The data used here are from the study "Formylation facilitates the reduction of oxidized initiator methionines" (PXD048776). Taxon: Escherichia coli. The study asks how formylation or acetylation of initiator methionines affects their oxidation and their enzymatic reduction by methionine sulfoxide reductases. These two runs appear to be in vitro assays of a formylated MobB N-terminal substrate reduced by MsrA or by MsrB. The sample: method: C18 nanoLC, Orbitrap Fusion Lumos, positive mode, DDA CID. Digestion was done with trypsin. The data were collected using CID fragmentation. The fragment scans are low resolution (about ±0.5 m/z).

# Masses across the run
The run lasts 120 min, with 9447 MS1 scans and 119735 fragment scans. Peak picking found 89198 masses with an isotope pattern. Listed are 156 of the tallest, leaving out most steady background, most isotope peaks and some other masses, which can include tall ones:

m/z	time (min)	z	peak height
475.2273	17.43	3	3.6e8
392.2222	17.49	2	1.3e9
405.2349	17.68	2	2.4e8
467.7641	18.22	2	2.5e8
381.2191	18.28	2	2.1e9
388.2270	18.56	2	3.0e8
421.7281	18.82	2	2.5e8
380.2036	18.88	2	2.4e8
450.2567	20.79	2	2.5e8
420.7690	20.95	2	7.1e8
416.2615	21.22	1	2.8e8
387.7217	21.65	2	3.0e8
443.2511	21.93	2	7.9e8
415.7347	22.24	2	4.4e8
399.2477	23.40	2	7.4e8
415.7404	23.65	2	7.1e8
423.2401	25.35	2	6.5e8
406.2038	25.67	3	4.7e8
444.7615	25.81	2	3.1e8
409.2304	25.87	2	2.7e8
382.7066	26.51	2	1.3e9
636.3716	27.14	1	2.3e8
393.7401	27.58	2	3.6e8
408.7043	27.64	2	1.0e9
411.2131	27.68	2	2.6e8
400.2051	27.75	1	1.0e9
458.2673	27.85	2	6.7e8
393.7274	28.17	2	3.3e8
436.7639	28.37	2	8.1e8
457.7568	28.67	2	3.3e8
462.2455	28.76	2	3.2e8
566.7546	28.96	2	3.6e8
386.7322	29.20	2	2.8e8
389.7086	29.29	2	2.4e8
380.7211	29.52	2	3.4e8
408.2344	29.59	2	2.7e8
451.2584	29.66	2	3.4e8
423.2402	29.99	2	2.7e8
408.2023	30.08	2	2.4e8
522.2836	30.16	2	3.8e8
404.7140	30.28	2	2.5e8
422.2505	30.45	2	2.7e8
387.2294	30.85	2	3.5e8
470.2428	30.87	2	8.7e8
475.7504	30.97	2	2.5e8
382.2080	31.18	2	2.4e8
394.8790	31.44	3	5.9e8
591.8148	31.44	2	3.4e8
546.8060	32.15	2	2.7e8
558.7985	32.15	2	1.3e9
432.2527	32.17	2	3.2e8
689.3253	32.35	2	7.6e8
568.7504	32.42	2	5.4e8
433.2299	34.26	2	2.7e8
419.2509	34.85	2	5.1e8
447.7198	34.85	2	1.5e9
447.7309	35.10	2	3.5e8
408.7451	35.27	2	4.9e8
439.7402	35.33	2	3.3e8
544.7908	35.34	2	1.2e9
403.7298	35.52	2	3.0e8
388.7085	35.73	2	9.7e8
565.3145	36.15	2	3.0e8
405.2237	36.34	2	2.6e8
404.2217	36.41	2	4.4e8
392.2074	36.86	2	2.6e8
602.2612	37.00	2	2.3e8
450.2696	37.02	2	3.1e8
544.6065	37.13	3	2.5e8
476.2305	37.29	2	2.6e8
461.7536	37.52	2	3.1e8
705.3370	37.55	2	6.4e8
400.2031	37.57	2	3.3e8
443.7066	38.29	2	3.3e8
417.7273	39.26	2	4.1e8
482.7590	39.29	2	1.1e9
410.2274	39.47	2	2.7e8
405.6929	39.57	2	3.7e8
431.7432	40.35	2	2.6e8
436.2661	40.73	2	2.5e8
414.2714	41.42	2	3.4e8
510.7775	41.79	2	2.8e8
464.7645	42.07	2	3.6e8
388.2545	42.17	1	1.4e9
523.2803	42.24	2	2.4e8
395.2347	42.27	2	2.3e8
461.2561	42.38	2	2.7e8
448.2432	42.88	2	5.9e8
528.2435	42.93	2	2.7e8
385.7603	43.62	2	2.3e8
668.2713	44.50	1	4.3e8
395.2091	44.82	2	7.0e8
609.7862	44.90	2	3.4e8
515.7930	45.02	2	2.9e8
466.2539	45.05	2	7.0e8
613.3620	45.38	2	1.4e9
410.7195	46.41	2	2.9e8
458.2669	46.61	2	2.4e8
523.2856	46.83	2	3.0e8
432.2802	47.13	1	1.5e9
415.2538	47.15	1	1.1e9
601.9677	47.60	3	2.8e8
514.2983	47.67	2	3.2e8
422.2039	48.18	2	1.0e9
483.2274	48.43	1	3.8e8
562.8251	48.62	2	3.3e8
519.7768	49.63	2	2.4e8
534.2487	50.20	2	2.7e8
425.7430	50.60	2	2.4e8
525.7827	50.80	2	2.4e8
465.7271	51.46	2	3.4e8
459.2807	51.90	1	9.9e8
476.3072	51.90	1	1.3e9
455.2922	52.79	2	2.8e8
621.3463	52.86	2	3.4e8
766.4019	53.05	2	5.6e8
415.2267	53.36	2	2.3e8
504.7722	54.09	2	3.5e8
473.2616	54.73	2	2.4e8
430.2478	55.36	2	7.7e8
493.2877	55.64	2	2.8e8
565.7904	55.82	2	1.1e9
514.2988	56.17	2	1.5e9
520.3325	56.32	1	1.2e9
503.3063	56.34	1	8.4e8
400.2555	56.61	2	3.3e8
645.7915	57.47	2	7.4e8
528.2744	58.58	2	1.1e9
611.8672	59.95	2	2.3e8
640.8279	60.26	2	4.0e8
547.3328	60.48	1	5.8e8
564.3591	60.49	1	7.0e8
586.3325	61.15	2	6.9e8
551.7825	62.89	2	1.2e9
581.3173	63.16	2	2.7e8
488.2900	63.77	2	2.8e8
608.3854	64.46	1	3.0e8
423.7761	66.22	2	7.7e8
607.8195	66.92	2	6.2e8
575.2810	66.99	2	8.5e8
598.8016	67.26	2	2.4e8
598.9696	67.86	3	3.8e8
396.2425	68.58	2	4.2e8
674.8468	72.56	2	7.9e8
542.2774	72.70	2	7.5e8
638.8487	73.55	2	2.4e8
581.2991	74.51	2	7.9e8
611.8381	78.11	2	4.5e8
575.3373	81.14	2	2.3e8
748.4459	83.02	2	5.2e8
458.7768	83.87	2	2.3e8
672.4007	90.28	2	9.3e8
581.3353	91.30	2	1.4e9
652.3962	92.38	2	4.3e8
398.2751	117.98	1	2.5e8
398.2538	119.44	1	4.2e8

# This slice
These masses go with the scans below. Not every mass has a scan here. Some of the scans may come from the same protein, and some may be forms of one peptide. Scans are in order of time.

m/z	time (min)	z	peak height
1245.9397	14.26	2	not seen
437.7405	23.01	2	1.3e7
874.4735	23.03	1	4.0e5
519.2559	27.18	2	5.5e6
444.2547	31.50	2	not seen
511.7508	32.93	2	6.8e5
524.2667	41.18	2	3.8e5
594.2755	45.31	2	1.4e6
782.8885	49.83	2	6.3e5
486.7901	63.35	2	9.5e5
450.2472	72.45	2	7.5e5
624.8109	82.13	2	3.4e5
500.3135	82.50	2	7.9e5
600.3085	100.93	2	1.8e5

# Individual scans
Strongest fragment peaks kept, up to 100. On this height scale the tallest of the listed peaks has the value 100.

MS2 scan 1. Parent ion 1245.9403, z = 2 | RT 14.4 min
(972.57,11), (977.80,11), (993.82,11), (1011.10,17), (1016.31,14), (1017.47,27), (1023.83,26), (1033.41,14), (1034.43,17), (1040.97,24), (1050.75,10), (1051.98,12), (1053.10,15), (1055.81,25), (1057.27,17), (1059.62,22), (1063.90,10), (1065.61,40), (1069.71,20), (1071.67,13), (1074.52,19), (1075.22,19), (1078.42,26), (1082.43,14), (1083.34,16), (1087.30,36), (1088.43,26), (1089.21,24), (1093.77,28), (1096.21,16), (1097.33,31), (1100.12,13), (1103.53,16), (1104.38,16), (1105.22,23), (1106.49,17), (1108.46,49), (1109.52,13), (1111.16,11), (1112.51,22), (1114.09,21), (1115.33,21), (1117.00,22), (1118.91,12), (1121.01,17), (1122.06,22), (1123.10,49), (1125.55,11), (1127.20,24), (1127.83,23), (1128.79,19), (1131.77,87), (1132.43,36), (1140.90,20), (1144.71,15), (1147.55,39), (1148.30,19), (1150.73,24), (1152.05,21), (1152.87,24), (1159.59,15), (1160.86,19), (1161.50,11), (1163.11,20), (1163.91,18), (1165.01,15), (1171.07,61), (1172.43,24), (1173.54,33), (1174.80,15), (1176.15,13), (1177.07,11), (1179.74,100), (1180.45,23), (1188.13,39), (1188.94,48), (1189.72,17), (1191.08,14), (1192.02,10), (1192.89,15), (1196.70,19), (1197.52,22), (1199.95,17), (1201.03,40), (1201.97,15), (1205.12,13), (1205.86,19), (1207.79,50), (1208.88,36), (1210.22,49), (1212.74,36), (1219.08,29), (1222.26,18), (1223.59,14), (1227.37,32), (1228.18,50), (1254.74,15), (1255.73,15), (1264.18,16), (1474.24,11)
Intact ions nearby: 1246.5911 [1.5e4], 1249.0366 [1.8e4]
Top candidate: no reliable match

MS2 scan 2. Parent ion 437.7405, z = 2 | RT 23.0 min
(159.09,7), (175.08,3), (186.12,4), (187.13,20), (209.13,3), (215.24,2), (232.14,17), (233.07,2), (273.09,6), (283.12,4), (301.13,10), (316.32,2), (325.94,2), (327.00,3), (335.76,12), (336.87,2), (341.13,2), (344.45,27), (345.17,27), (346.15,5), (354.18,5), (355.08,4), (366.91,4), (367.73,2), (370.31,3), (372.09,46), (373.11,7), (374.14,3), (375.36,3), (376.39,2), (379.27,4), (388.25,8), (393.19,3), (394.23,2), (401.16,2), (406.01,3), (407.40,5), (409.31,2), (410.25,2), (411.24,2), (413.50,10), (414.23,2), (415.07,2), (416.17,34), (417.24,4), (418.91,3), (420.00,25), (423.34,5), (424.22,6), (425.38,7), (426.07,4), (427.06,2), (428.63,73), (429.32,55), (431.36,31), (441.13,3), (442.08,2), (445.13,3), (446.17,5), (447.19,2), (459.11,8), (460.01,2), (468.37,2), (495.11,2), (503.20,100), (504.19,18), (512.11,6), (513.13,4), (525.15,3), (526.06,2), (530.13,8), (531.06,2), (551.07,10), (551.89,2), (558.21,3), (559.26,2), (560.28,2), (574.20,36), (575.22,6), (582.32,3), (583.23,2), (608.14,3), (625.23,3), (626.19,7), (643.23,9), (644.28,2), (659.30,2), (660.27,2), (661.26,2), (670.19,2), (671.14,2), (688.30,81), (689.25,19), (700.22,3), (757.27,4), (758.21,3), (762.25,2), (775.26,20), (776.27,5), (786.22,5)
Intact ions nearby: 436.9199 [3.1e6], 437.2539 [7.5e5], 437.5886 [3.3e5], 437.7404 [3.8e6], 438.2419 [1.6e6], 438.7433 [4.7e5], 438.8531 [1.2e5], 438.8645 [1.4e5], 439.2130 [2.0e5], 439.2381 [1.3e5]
Top candidate: VSNASALGR (99%)
Peak identities:
* 159.09 = a2
* 175.08 = y1
* 187.13 = b2
* 232.14 = y2
* 273.09 = a3
* 283.12 = b3-18
* 301.13 = b3
* 335.76 = y7-18^2
* 345.17 = y3
* 354.18 = b4-18
* 372.09 = b4
* 373.11 = b4 13C
* 388.25 = y8^2
* 416.17 = y4
* 417.24 = y4 13C
* 428.63 = precursor-18^2
* 441.13 = b5-18
* 459.11 = b5
* 460.01 = b5 13C
* 503.20 = y5
* 504.19 = y5 13C
* 512.11 = b6-18
* 530.13 = b6
* 531.06 = b6 13C
* 574.20 = y6
* 575.22 = y6 13C
* 625.23 = b7-18
* 626.19 = b7-17
* 643.23 = b7
* 644.28 = b7 13C
* 688.30 = y7
* 689.25 = y7 13C
* 700.22 = b8
* 757.27 = y8-18
* 775.26 = y8
* 776.27 = y8 13C

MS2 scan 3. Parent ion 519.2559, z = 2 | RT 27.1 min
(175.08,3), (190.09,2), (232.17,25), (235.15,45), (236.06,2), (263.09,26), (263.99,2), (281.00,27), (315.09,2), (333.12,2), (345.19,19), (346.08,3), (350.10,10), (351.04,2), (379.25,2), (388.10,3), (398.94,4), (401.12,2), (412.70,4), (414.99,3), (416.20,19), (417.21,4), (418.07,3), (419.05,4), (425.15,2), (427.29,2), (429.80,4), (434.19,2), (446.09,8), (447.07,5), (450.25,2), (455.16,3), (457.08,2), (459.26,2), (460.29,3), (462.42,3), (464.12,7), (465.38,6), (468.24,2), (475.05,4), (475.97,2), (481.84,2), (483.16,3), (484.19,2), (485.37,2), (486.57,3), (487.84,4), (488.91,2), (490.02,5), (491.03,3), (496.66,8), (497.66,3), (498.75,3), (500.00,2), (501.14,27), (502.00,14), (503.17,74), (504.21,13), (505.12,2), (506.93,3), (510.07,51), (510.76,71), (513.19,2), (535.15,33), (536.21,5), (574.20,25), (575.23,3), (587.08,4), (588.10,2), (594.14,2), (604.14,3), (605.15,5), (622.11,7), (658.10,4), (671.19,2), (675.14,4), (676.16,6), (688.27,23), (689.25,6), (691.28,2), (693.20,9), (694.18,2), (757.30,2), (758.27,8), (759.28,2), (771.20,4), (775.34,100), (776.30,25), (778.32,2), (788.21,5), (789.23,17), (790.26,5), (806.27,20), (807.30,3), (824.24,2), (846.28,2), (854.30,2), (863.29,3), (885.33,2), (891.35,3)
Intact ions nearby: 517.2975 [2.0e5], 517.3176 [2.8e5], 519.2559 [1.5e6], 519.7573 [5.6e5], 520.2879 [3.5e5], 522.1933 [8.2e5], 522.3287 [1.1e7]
Compared with scan 2, the neutral mass is about 163.03 Da heavier. Recurring here: that scan's y1, y2, y3, y4, y5, y6, y7 and y8. Moved by the same mass: that scan's b2 to 350.10 (b3 here), b3 to 464.12 (b4 here), b4 to 535.15 (b5 here), b5 to 622.11 (b6 here), b6 to 693.20 (b7 here).
Top candidate: M(diox)VSNASALGR (85%)
Peak identities:
* 175.08 = y1
* 232.17 = y2
* 235.15 = a2
* 263.09 = b2
* 345.19 = y3
* 350.10 = b3
* 351.04 = b3 13C
* 416.20 = y4
* 417.21 = y4 13C
* 446.09 = b4-18
* 464.12 = b4
* 503.17 = y5
* 504.21 = y5 13C
* 510.07 = precursor-18^2
* 535.15 = b5
* 536.21 = b5 13C
* 574.20 = y6
* 575.23 = y6 13C
* 604.14 = b6-18
* 605.15 = b6-17
* 622.11 = b6
* 676.16 = b7-17
* 688.27 = y7
* 689.25 = y7 13C
* 693.20 = b7
* 694.18 = b7 13C
* 757.30 = y8-18
* 758.27 = y8-17
* 759.28 = y8-17 13C
* 775.34 = y8
* 776.30 = y8 13C
* 789.23 = b8-17
* 790.26 = b8-17 13C
* 806.27 = b8
* 807.30 = b8 13C
* 846.28 = b9-17
* 863.29 = b9

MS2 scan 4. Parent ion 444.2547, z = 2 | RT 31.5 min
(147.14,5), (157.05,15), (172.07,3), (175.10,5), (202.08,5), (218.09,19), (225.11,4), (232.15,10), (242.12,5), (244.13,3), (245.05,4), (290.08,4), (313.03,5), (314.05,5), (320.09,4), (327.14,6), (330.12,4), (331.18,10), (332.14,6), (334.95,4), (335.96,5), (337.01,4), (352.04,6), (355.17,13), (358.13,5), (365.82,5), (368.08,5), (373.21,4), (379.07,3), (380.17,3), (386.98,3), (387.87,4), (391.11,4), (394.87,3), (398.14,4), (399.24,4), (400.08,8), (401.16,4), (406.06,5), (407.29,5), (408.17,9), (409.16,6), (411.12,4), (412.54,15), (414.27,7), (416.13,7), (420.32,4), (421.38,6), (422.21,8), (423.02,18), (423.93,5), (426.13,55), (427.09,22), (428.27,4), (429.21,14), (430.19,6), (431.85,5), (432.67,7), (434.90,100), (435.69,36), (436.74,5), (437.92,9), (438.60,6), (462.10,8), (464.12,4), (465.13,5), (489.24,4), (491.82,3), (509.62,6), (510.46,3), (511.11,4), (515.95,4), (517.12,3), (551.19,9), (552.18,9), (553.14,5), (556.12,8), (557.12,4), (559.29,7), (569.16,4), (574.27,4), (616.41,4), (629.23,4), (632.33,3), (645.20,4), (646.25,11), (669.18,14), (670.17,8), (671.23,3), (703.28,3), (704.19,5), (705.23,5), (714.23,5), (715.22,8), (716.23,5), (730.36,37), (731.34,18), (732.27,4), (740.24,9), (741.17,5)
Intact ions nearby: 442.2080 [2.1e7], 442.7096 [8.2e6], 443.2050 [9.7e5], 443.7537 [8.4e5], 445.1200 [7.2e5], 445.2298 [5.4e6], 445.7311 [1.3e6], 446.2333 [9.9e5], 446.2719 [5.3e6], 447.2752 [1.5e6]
Top candidate: unassigned

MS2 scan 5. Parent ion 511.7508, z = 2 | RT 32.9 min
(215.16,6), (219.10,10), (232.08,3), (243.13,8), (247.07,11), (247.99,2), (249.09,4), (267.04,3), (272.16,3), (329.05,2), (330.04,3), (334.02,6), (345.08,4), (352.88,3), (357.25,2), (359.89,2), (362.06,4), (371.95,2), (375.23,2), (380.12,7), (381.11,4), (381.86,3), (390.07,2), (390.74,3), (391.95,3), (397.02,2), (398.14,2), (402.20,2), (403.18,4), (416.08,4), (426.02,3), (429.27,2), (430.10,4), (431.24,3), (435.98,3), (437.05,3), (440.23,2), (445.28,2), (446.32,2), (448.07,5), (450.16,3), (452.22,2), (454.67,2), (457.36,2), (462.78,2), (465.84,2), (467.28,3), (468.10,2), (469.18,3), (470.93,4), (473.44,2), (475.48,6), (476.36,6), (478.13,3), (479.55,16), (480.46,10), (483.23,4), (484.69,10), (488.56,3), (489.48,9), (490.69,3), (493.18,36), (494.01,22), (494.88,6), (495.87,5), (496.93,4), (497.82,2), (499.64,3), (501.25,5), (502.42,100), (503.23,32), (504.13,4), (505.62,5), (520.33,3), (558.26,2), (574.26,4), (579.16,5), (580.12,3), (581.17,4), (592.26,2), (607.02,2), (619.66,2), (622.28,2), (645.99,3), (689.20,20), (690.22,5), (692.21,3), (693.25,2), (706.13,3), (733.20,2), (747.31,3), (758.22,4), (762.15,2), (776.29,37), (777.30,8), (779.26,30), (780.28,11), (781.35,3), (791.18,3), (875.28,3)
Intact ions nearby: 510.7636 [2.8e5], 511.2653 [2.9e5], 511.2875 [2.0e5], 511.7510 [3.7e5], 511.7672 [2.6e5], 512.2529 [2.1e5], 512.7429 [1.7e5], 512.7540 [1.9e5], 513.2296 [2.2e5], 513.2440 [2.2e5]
Compared with scan 3, the neutral mass is about 15.01 Da lighter. Shared peaks include that scan's y2, y4, y5 and y6. Moved by the same mass: that scan's b8 to 791.18.
Top candidate: M(ox)VSN(deam)ASALGR (90%)
Peak identities:
* 219.10 = a2
* 232.08 = y2
* 243.13 = y5-18^2
* 247.07 = b2
* 334.02 = b3
* 398.14 = y4-18
* 416.08 = y4
* 502.42 = precursor-18^2
* 503.23 = y5
* 504.13 = y5 13C
* 574.26 = y6
* 689.20 = y7
* 690.22 = y7 13C
* 776.29 = y8
* 777.30 = y8 13C
* 791.18 = b8
* 875.28 = y9

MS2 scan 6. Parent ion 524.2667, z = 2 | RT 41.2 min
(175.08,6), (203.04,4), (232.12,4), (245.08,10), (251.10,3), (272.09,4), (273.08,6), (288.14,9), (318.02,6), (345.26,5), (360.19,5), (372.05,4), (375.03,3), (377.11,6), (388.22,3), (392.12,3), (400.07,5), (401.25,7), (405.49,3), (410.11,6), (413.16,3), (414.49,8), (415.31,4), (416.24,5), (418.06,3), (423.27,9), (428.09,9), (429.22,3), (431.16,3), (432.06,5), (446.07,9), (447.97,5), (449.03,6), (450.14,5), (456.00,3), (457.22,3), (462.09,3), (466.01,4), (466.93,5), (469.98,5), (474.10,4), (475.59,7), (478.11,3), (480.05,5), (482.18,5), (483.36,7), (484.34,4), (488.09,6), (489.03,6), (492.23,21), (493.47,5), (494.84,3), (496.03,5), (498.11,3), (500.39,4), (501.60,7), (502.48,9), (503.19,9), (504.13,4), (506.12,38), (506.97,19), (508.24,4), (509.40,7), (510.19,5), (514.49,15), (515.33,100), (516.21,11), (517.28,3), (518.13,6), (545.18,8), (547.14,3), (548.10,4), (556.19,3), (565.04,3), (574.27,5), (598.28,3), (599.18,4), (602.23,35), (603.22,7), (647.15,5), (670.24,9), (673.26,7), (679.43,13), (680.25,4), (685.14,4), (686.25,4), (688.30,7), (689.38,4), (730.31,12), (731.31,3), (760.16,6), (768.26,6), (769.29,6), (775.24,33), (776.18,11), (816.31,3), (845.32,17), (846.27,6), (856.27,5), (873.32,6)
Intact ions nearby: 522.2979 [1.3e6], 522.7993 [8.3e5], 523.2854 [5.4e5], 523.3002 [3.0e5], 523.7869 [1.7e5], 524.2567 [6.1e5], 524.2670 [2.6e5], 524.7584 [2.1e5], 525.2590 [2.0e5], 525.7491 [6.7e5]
Against scan 3, this peptide measures about 10.02 Da heavier. Recurring here: that scan's y1, y2, y4, y5, y6, y7 and y8. Shifted by that mass: that scan's b2 to 273.08, b3 to 360.19, b4 to 474.10, b5 to 545.18, b8 to 816.31.
Top candidate: (ac)-MVSNASALGR (99%)
Peak identities:
* 175.08 = y1
* 232.12 = y2
* 245.08 = a2
* 273.08 = b2
* 288.14 = y6^2
* 360.19 = b3
* 416.24 = y4
* 446.07 = a4
* 474.10 = b4
* 503.19 = y5
* 504.13 = y5 13C
* 515.33 = precursor-18^2
* 545.18 = b5
* 574.27 = y6
* 670.24 = y7-18
* 688.30 = y7
* 689.38 = y7 13C
* 775.24 = y8
* 776.18 = y8 13C
* 816.31 = b8
* 845.32 = a9
* 873.32 = b9

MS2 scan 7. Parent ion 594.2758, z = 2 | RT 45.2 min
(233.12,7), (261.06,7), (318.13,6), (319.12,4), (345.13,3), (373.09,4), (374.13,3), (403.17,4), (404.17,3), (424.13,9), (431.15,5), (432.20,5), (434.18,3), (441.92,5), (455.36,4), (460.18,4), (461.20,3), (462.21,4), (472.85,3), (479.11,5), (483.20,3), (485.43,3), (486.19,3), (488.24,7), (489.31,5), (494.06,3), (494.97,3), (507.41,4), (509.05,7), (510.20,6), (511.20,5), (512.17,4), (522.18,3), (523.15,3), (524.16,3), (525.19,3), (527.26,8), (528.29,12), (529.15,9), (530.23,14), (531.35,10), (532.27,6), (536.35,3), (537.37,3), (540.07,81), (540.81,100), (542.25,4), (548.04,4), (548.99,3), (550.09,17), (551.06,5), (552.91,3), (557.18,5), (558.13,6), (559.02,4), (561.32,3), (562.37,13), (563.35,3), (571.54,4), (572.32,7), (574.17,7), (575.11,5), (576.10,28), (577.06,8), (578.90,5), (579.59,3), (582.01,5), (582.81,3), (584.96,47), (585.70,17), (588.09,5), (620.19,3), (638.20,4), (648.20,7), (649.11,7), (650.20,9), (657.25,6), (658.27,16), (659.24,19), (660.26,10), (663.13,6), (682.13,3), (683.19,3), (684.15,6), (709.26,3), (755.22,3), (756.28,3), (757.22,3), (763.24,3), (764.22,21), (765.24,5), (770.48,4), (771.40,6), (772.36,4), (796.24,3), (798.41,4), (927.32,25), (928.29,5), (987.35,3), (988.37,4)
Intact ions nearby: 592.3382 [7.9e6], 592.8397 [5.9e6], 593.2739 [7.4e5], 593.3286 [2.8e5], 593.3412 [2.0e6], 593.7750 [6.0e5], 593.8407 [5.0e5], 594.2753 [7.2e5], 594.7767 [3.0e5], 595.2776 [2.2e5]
Top candidate: M(ox)LYTLAC(cam)DGK (99%)
Peak identities:
* 233.12 = a2
* 261.06 = b2
* 319.12 = y3
* 424.13 = b3
* 479.11 = y4
* 550.09 = y5
* 551.06 = y5 13C
* 584.96 = precursor-18^2
* 620.19 = b5-18
* 638.20 = b5
* 709.26 = b6
* 764.22 = y7
* 765.24 = y7 13C
* 927.32 = y8
* 928.29 = y8 13C

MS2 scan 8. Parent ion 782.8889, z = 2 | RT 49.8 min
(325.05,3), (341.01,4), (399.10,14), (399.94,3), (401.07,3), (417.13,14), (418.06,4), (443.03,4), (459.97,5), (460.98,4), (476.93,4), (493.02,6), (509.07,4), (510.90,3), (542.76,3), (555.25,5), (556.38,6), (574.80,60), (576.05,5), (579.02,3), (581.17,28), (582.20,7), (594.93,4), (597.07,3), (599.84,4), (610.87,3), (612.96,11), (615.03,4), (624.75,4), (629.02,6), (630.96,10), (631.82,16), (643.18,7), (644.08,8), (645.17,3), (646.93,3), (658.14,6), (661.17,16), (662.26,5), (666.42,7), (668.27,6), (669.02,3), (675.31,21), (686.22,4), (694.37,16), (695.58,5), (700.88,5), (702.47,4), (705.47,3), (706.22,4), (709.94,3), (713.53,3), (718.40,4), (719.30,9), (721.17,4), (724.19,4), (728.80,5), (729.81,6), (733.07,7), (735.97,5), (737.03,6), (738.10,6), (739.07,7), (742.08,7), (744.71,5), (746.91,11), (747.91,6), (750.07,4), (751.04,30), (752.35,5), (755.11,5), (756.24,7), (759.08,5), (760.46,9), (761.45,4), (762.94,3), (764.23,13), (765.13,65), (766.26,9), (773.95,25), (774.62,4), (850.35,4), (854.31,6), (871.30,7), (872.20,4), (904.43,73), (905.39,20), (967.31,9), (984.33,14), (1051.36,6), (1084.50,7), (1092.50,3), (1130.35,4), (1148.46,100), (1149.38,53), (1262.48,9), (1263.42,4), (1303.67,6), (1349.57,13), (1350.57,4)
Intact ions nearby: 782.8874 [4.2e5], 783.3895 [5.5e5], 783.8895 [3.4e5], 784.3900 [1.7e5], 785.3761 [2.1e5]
Top candidate: SQSNPM(ox)PIIM(diox)VTAK (90%)
Peak identities:
* 399.10 = b4-18
* 399.94 = b4-18 13C
* 417.13 = b4
* 574.80 = y10^2
* 581.17 = y5
* 582.20 = y5 13C
* 631.82 = y11^2
* 643.18 = b6-18
* 644.08 = b6-17
* 645.17 = b6-17 13C
* 661.17 = b6
* 662.26 = b6 13C
* 675.31 = y12^2
* 694.37 = y6
* 773.95 = precursor-18^2
* 854.31 = b8-17
* 871.30 = b8
* 872.20 = b8 13C
* 904.43 = y8
* 905.39 = y8 13C
* 967.31 = b9-17
* 984.33 = b9
* 1130.35 = b10-17
* 1148.46 = y10
* 1149.38 = y10 13C
* 1262.48 = y11
* 1263.42 = y11 13C
* 1349.57 = y12
* 1350.57 = y12 13C

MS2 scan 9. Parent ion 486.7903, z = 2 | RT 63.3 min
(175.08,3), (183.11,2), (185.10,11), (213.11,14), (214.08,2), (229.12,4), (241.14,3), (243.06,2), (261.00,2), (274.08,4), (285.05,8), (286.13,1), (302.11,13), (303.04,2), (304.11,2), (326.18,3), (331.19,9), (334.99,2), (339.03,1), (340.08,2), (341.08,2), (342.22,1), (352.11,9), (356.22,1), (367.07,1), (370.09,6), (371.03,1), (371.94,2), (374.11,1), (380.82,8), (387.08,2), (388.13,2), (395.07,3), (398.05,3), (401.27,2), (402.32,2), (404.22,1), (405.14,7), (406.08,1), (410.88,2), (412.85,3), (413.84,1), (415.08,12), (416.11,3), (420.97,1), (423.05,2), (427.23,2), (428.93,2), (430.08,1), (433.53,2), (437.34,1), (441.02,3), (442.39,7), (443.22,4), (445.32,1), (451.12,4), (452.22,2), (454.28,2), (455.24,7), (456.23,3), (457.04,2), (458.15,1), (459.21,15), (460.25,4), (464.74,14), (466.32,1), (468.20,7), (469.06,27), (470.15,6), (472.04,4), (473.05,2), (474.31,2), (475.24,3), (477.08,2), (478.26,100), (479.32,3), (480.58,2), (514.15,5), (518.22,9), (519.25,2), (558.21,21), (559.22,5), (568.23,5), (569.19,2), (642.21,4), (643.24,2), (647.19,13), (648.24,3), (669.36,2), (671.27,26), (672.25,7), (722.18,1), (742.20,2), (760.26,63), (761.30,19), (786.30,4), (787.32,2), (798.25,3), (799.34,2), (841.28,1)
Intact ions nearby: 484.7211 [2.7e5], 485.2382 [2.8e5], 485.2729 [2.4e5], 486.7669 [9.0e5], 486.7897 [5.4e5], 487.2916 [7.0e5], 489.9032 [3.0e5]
Top candidate: IVLEITER (70%); or LVLELTER (25%)
I/L variants: identical fragment masses.
Peak identities (first sequence):
* 175.08 = y1
* 185.10 = a2
* 213.11 = b2
* 304.11 = y2
* 326.18 = b3
* 380.82 = y6^2
* 388.13 = y3-17
* 405.14 = y3
* 406.08 = y3 13C
* 427.23 = a4
* 455.24 = b4
* 518.22 = y4
* 519.25 = y4 13C
* 568.23 = b5
* 569.19 = b5 13C
* 647.19 = y5
* 648.24 = y5 13C
* 760.26 = y6
* 761.30 = y6 13C

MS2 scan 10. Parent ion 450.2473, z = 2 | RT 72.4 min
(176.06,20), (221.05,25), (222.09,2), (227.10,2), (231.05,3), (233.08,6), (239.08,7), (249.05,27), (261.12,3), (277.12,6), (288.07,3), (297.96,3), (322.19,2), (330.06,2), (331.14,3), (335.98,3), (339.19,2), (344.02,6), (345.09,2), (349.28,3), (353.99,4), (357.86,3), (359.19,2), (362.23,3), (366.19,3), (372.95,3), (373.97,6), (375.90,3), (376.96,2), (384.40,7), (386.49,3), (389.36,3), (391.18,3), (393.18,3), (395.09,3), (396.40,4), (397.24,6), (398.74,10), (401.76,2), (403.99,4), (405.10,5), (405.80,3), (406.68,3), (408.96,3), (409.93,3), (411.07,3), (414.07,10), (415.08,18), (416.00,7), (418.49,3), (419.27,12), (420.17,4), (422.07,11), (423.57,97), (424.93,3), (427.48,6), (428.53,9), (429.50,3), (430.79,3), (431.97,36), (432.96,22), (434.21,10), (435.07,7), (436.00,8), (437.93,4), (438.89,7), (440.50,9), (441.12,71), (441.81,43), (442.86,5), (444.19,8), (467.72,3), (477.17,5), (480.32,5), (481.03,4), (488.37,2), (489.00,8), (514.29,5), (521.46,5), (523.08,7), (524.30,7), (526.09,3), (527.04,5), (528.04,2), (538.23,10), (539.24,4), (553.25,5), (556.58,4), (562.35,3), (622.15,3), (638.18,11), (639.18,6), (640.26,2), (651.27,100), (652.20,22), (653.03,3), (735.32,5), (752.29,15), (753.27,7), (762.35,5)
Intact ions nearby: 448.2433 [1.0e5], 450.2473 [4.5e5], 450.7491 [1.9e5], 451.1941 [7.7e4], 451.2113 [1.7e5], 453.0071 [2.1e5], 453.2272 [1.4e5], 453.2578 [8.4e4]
Top candidate: FTLDYLK (99%)
Peak identities:
* 221.05 = a2
* 231.05 = b2-18
* 249.05 = b2
* 362.23 = b3
* 441.12 = precursor-18^2
* 477.17 = b4
* 538.23 = y4
* 539.24 = y4 13C
* 651.27 = y5
* 652.20 = y5 13C
* 752.29 = y6

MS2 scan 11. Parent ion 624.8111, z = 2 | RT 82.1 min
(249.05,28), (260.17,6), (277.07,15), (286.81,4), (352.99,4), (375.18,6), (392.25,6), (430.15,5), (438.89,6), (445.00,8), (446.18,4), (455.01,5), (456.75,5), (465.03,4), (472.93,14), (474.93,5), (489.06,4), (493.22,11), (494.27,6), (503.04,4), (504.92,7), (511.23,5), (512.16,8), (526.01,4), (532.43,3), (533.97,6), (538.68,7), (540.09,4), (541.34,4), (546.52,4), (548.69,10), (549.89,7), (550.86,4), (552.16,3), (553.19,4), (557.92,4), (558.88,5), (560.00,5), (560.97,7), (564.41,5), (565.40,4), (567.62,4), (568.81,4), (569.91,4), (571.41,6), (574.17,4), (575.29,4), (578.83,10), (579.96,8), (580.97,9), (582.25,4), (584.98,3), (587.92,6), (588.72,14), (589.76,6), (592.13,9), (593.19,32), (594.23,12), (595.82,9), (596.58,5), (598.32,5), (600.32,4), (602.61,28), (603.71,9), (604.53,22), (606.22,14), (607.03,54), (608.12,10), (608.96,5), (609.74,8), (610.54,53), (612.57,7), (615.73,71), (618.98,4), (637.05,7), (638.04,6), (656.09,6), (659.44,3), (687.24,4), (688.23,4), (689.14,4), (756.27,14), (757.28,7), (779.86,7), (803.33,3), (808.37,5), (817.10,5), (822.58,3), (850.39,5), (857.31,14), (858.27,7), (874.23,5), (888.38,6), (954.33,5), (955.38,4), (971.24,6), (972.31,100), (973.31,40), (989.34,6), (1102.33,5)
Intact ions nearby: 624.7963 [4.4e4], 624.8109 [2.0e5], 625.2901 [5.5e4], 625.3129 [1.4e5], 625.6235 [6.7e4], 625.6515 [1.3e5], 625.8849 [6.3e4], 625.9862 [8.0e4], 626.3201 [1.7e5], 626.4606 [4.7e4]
Top candidate: YLDTYFADLK (99%)
Peak identities:
* 249.05 = a2
* 260.17 = y2
* 277.07 = b2
* 375.18 = y3
* 446.18 = y4
* 493.22 = b4
* 593.19 = y5
* 594.23 = y5 13C
* 615.73 = precursor-18^2
* 656.09 = b5
* 756.27 = y6
* 757.28 = y6 13C
* 803.33 = b6
* 857.31 = y7
* 858.27 = y7 13C
* 874.23 = b7
* 954.33 = y8-18
* 972.31 = y8
* 973.31 = y8 13C
* 989.34 = b8
* 1102.33 = b9

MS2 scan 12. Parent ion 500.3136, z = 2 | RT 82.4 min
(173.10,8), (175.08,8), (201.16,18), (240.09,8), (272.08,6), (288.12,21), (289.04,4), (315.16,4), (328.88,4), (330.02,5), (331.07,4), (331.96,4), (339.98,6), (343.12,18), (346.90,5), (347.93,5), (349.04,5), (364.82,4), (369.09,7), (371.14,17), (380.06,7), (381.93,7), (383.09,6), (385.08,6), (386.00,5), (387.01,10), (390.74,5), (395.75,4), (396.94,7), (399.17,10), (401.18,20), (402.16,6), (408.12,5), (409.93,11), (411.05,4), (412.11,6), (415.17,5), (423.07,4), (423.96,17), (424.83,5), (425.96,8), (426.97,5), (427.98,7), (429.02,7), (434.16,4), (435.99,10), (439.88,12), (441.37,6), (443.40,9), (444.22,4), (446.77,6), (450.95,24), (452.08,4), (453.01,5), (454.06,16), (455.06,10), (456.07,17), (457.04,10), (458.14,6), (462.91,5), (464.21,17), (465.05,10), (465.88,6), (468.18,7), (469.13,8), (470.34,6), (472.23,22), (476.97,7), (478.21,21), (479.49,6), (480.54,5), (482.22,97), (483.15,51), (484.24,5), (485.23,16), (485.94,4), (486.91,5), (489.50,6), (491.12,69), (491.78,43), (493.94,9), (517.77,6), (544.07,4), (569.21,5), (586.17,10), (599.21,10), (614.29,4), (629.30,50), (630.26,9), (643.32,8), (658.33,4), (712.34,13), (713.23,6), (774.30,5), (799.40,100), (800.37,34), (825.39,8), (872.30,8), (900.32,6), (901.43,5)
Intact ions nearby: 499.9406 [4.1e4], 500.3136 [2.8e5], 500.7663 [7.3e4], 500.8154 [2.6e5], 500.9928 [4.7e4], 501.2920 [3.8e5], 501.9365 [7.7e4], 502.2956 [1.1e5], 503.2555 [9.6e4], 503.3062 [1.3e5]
Top candidate: VTGLEVLLR (99%)
Peak identities:
* 173.10 = a2
* 175.08 = y1
* 201.16 = b2
* 240.09 = b3-18
* 288.12 = y2
* 343.12 = a4
* 371.14 = b4
* 401.18 = y3
* 402.16 = y3 13C
* 450.95 = y8^2
* 472.23 = a5
* 482.22 = b5-18
* 491.12 = precursor-18^2
* 599.21 = b6
* 629.30 = y5
* 630.26 = y5 13C
* 712.34 = b7
* 713.23 = b7 13C
* 799.40 = y7
* 800.37 = y7 13C
* 825.39 = b8

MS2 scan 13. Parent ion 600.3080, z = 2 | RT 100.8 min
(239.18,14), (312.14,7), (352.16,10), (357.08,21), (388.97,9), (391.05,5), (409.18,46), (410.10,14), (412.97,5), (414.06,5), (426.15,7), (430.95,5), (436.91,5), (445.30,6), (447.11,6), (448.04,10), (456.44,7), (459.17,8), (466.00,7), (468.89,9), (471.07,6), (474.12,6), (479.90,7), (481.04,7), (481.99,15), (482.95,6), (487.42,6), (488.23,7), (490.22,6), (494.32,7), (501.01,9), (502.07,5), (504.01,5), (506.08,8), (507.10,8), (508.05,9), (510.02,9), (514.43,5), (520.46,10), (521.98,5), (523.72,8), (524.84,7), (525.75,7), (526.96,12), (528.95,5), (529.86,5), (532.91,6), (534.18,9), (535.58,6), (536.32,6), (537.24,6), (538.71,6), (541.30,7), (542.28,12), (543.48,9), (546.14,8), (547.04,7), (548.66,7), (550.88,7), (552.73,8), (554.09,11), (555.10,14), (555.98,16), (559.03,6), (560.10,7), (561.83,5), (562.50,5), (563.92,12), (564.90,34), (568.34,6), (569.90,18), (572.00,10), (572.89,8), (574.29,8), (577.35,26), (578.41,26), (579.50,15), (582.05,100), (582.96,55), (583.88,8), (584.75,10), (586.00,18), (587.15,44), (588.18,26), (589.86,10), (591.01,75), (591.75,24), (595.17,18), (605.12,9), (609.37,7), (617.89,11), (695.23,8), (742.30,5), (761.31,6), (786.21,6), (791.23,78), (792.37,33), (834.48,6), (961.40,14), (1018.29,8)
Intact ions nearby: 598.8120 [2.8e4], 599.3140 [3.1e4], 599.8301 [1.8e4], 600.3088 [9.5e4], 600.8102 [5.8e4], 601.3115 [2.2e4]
Top candidate: YIQTVWGLGY (99%)
Peak identities:
* 239.18 = y2
* 352.16 = y3
* 391.05 = y4-18
* 409.18 = y4
* 410.10 = y4 13C
* 488.23 = b4-18
* 506.08 = b4
* 587.15 = b5-18
* 591.01 = precursor-18^2
* 595.17 = y5
* 605.12 = b5
* 791.23 = b6
* 792.37 = b6 13C
* 961.40 = b8
* 1018.29 = b9

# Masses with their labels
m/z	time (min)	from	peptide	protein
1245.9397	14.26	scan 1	not assigned	-
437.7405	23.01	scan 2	VSNASALGR	sdhD
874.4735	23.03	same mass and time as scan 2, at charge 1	VSNASALGR	sdhD
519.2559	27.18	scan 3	M(diox)VSNASALGR	sdhD
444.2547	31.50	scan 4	not assigned	-
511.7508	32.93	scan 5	M(ox)VSN(deam)ASALGR	sdhD
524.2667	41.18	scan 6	(ac)-MVSNASALGR	sdhD
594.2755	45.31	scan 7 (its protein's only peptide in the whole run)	M(ox)LYTLAC(cam)DGK	lysP (rests on one peptide)
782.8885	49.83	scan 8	SQSNPM(ox)PIIM(diox)VTAK	ompR
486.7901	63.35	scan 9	IVLEITER (I or L uncertain)	pdeN (or a close relative)
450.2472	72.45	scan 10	FTLDYLK	pdeN
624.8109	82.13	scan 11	YLDTYFADLK	pdeN
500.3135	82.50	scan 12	VTGLEVLLR	pdeN
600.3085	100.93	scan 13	YIQTVWGLGY	ompR

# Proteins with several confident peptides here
- Scans 2, 3, 5 and 6: 2 peptides of Succinate dehydrogenase hydrophobic membrane anchor subunit (sdhD, Q8X9A9). These scans cover residues 1-10 of its 115 residues.
- Scans 8 and 13: 2 peptides of DNA-binding dual transcriptional regulator OmpR (ompR, P0AA18). These scans cover residues 72-85 and 221-230 of its 239 residues.
- Scans 9, 10, 11 and 12: 4 peptides of Probable cyclic di-GMP phosphodiesterase PdeN (pdeN, P76446). These scans cover residues 53-62, 292-300, 384-391 and 431-437 of its 518 residues. 1 of the peptides could also come from a close relative.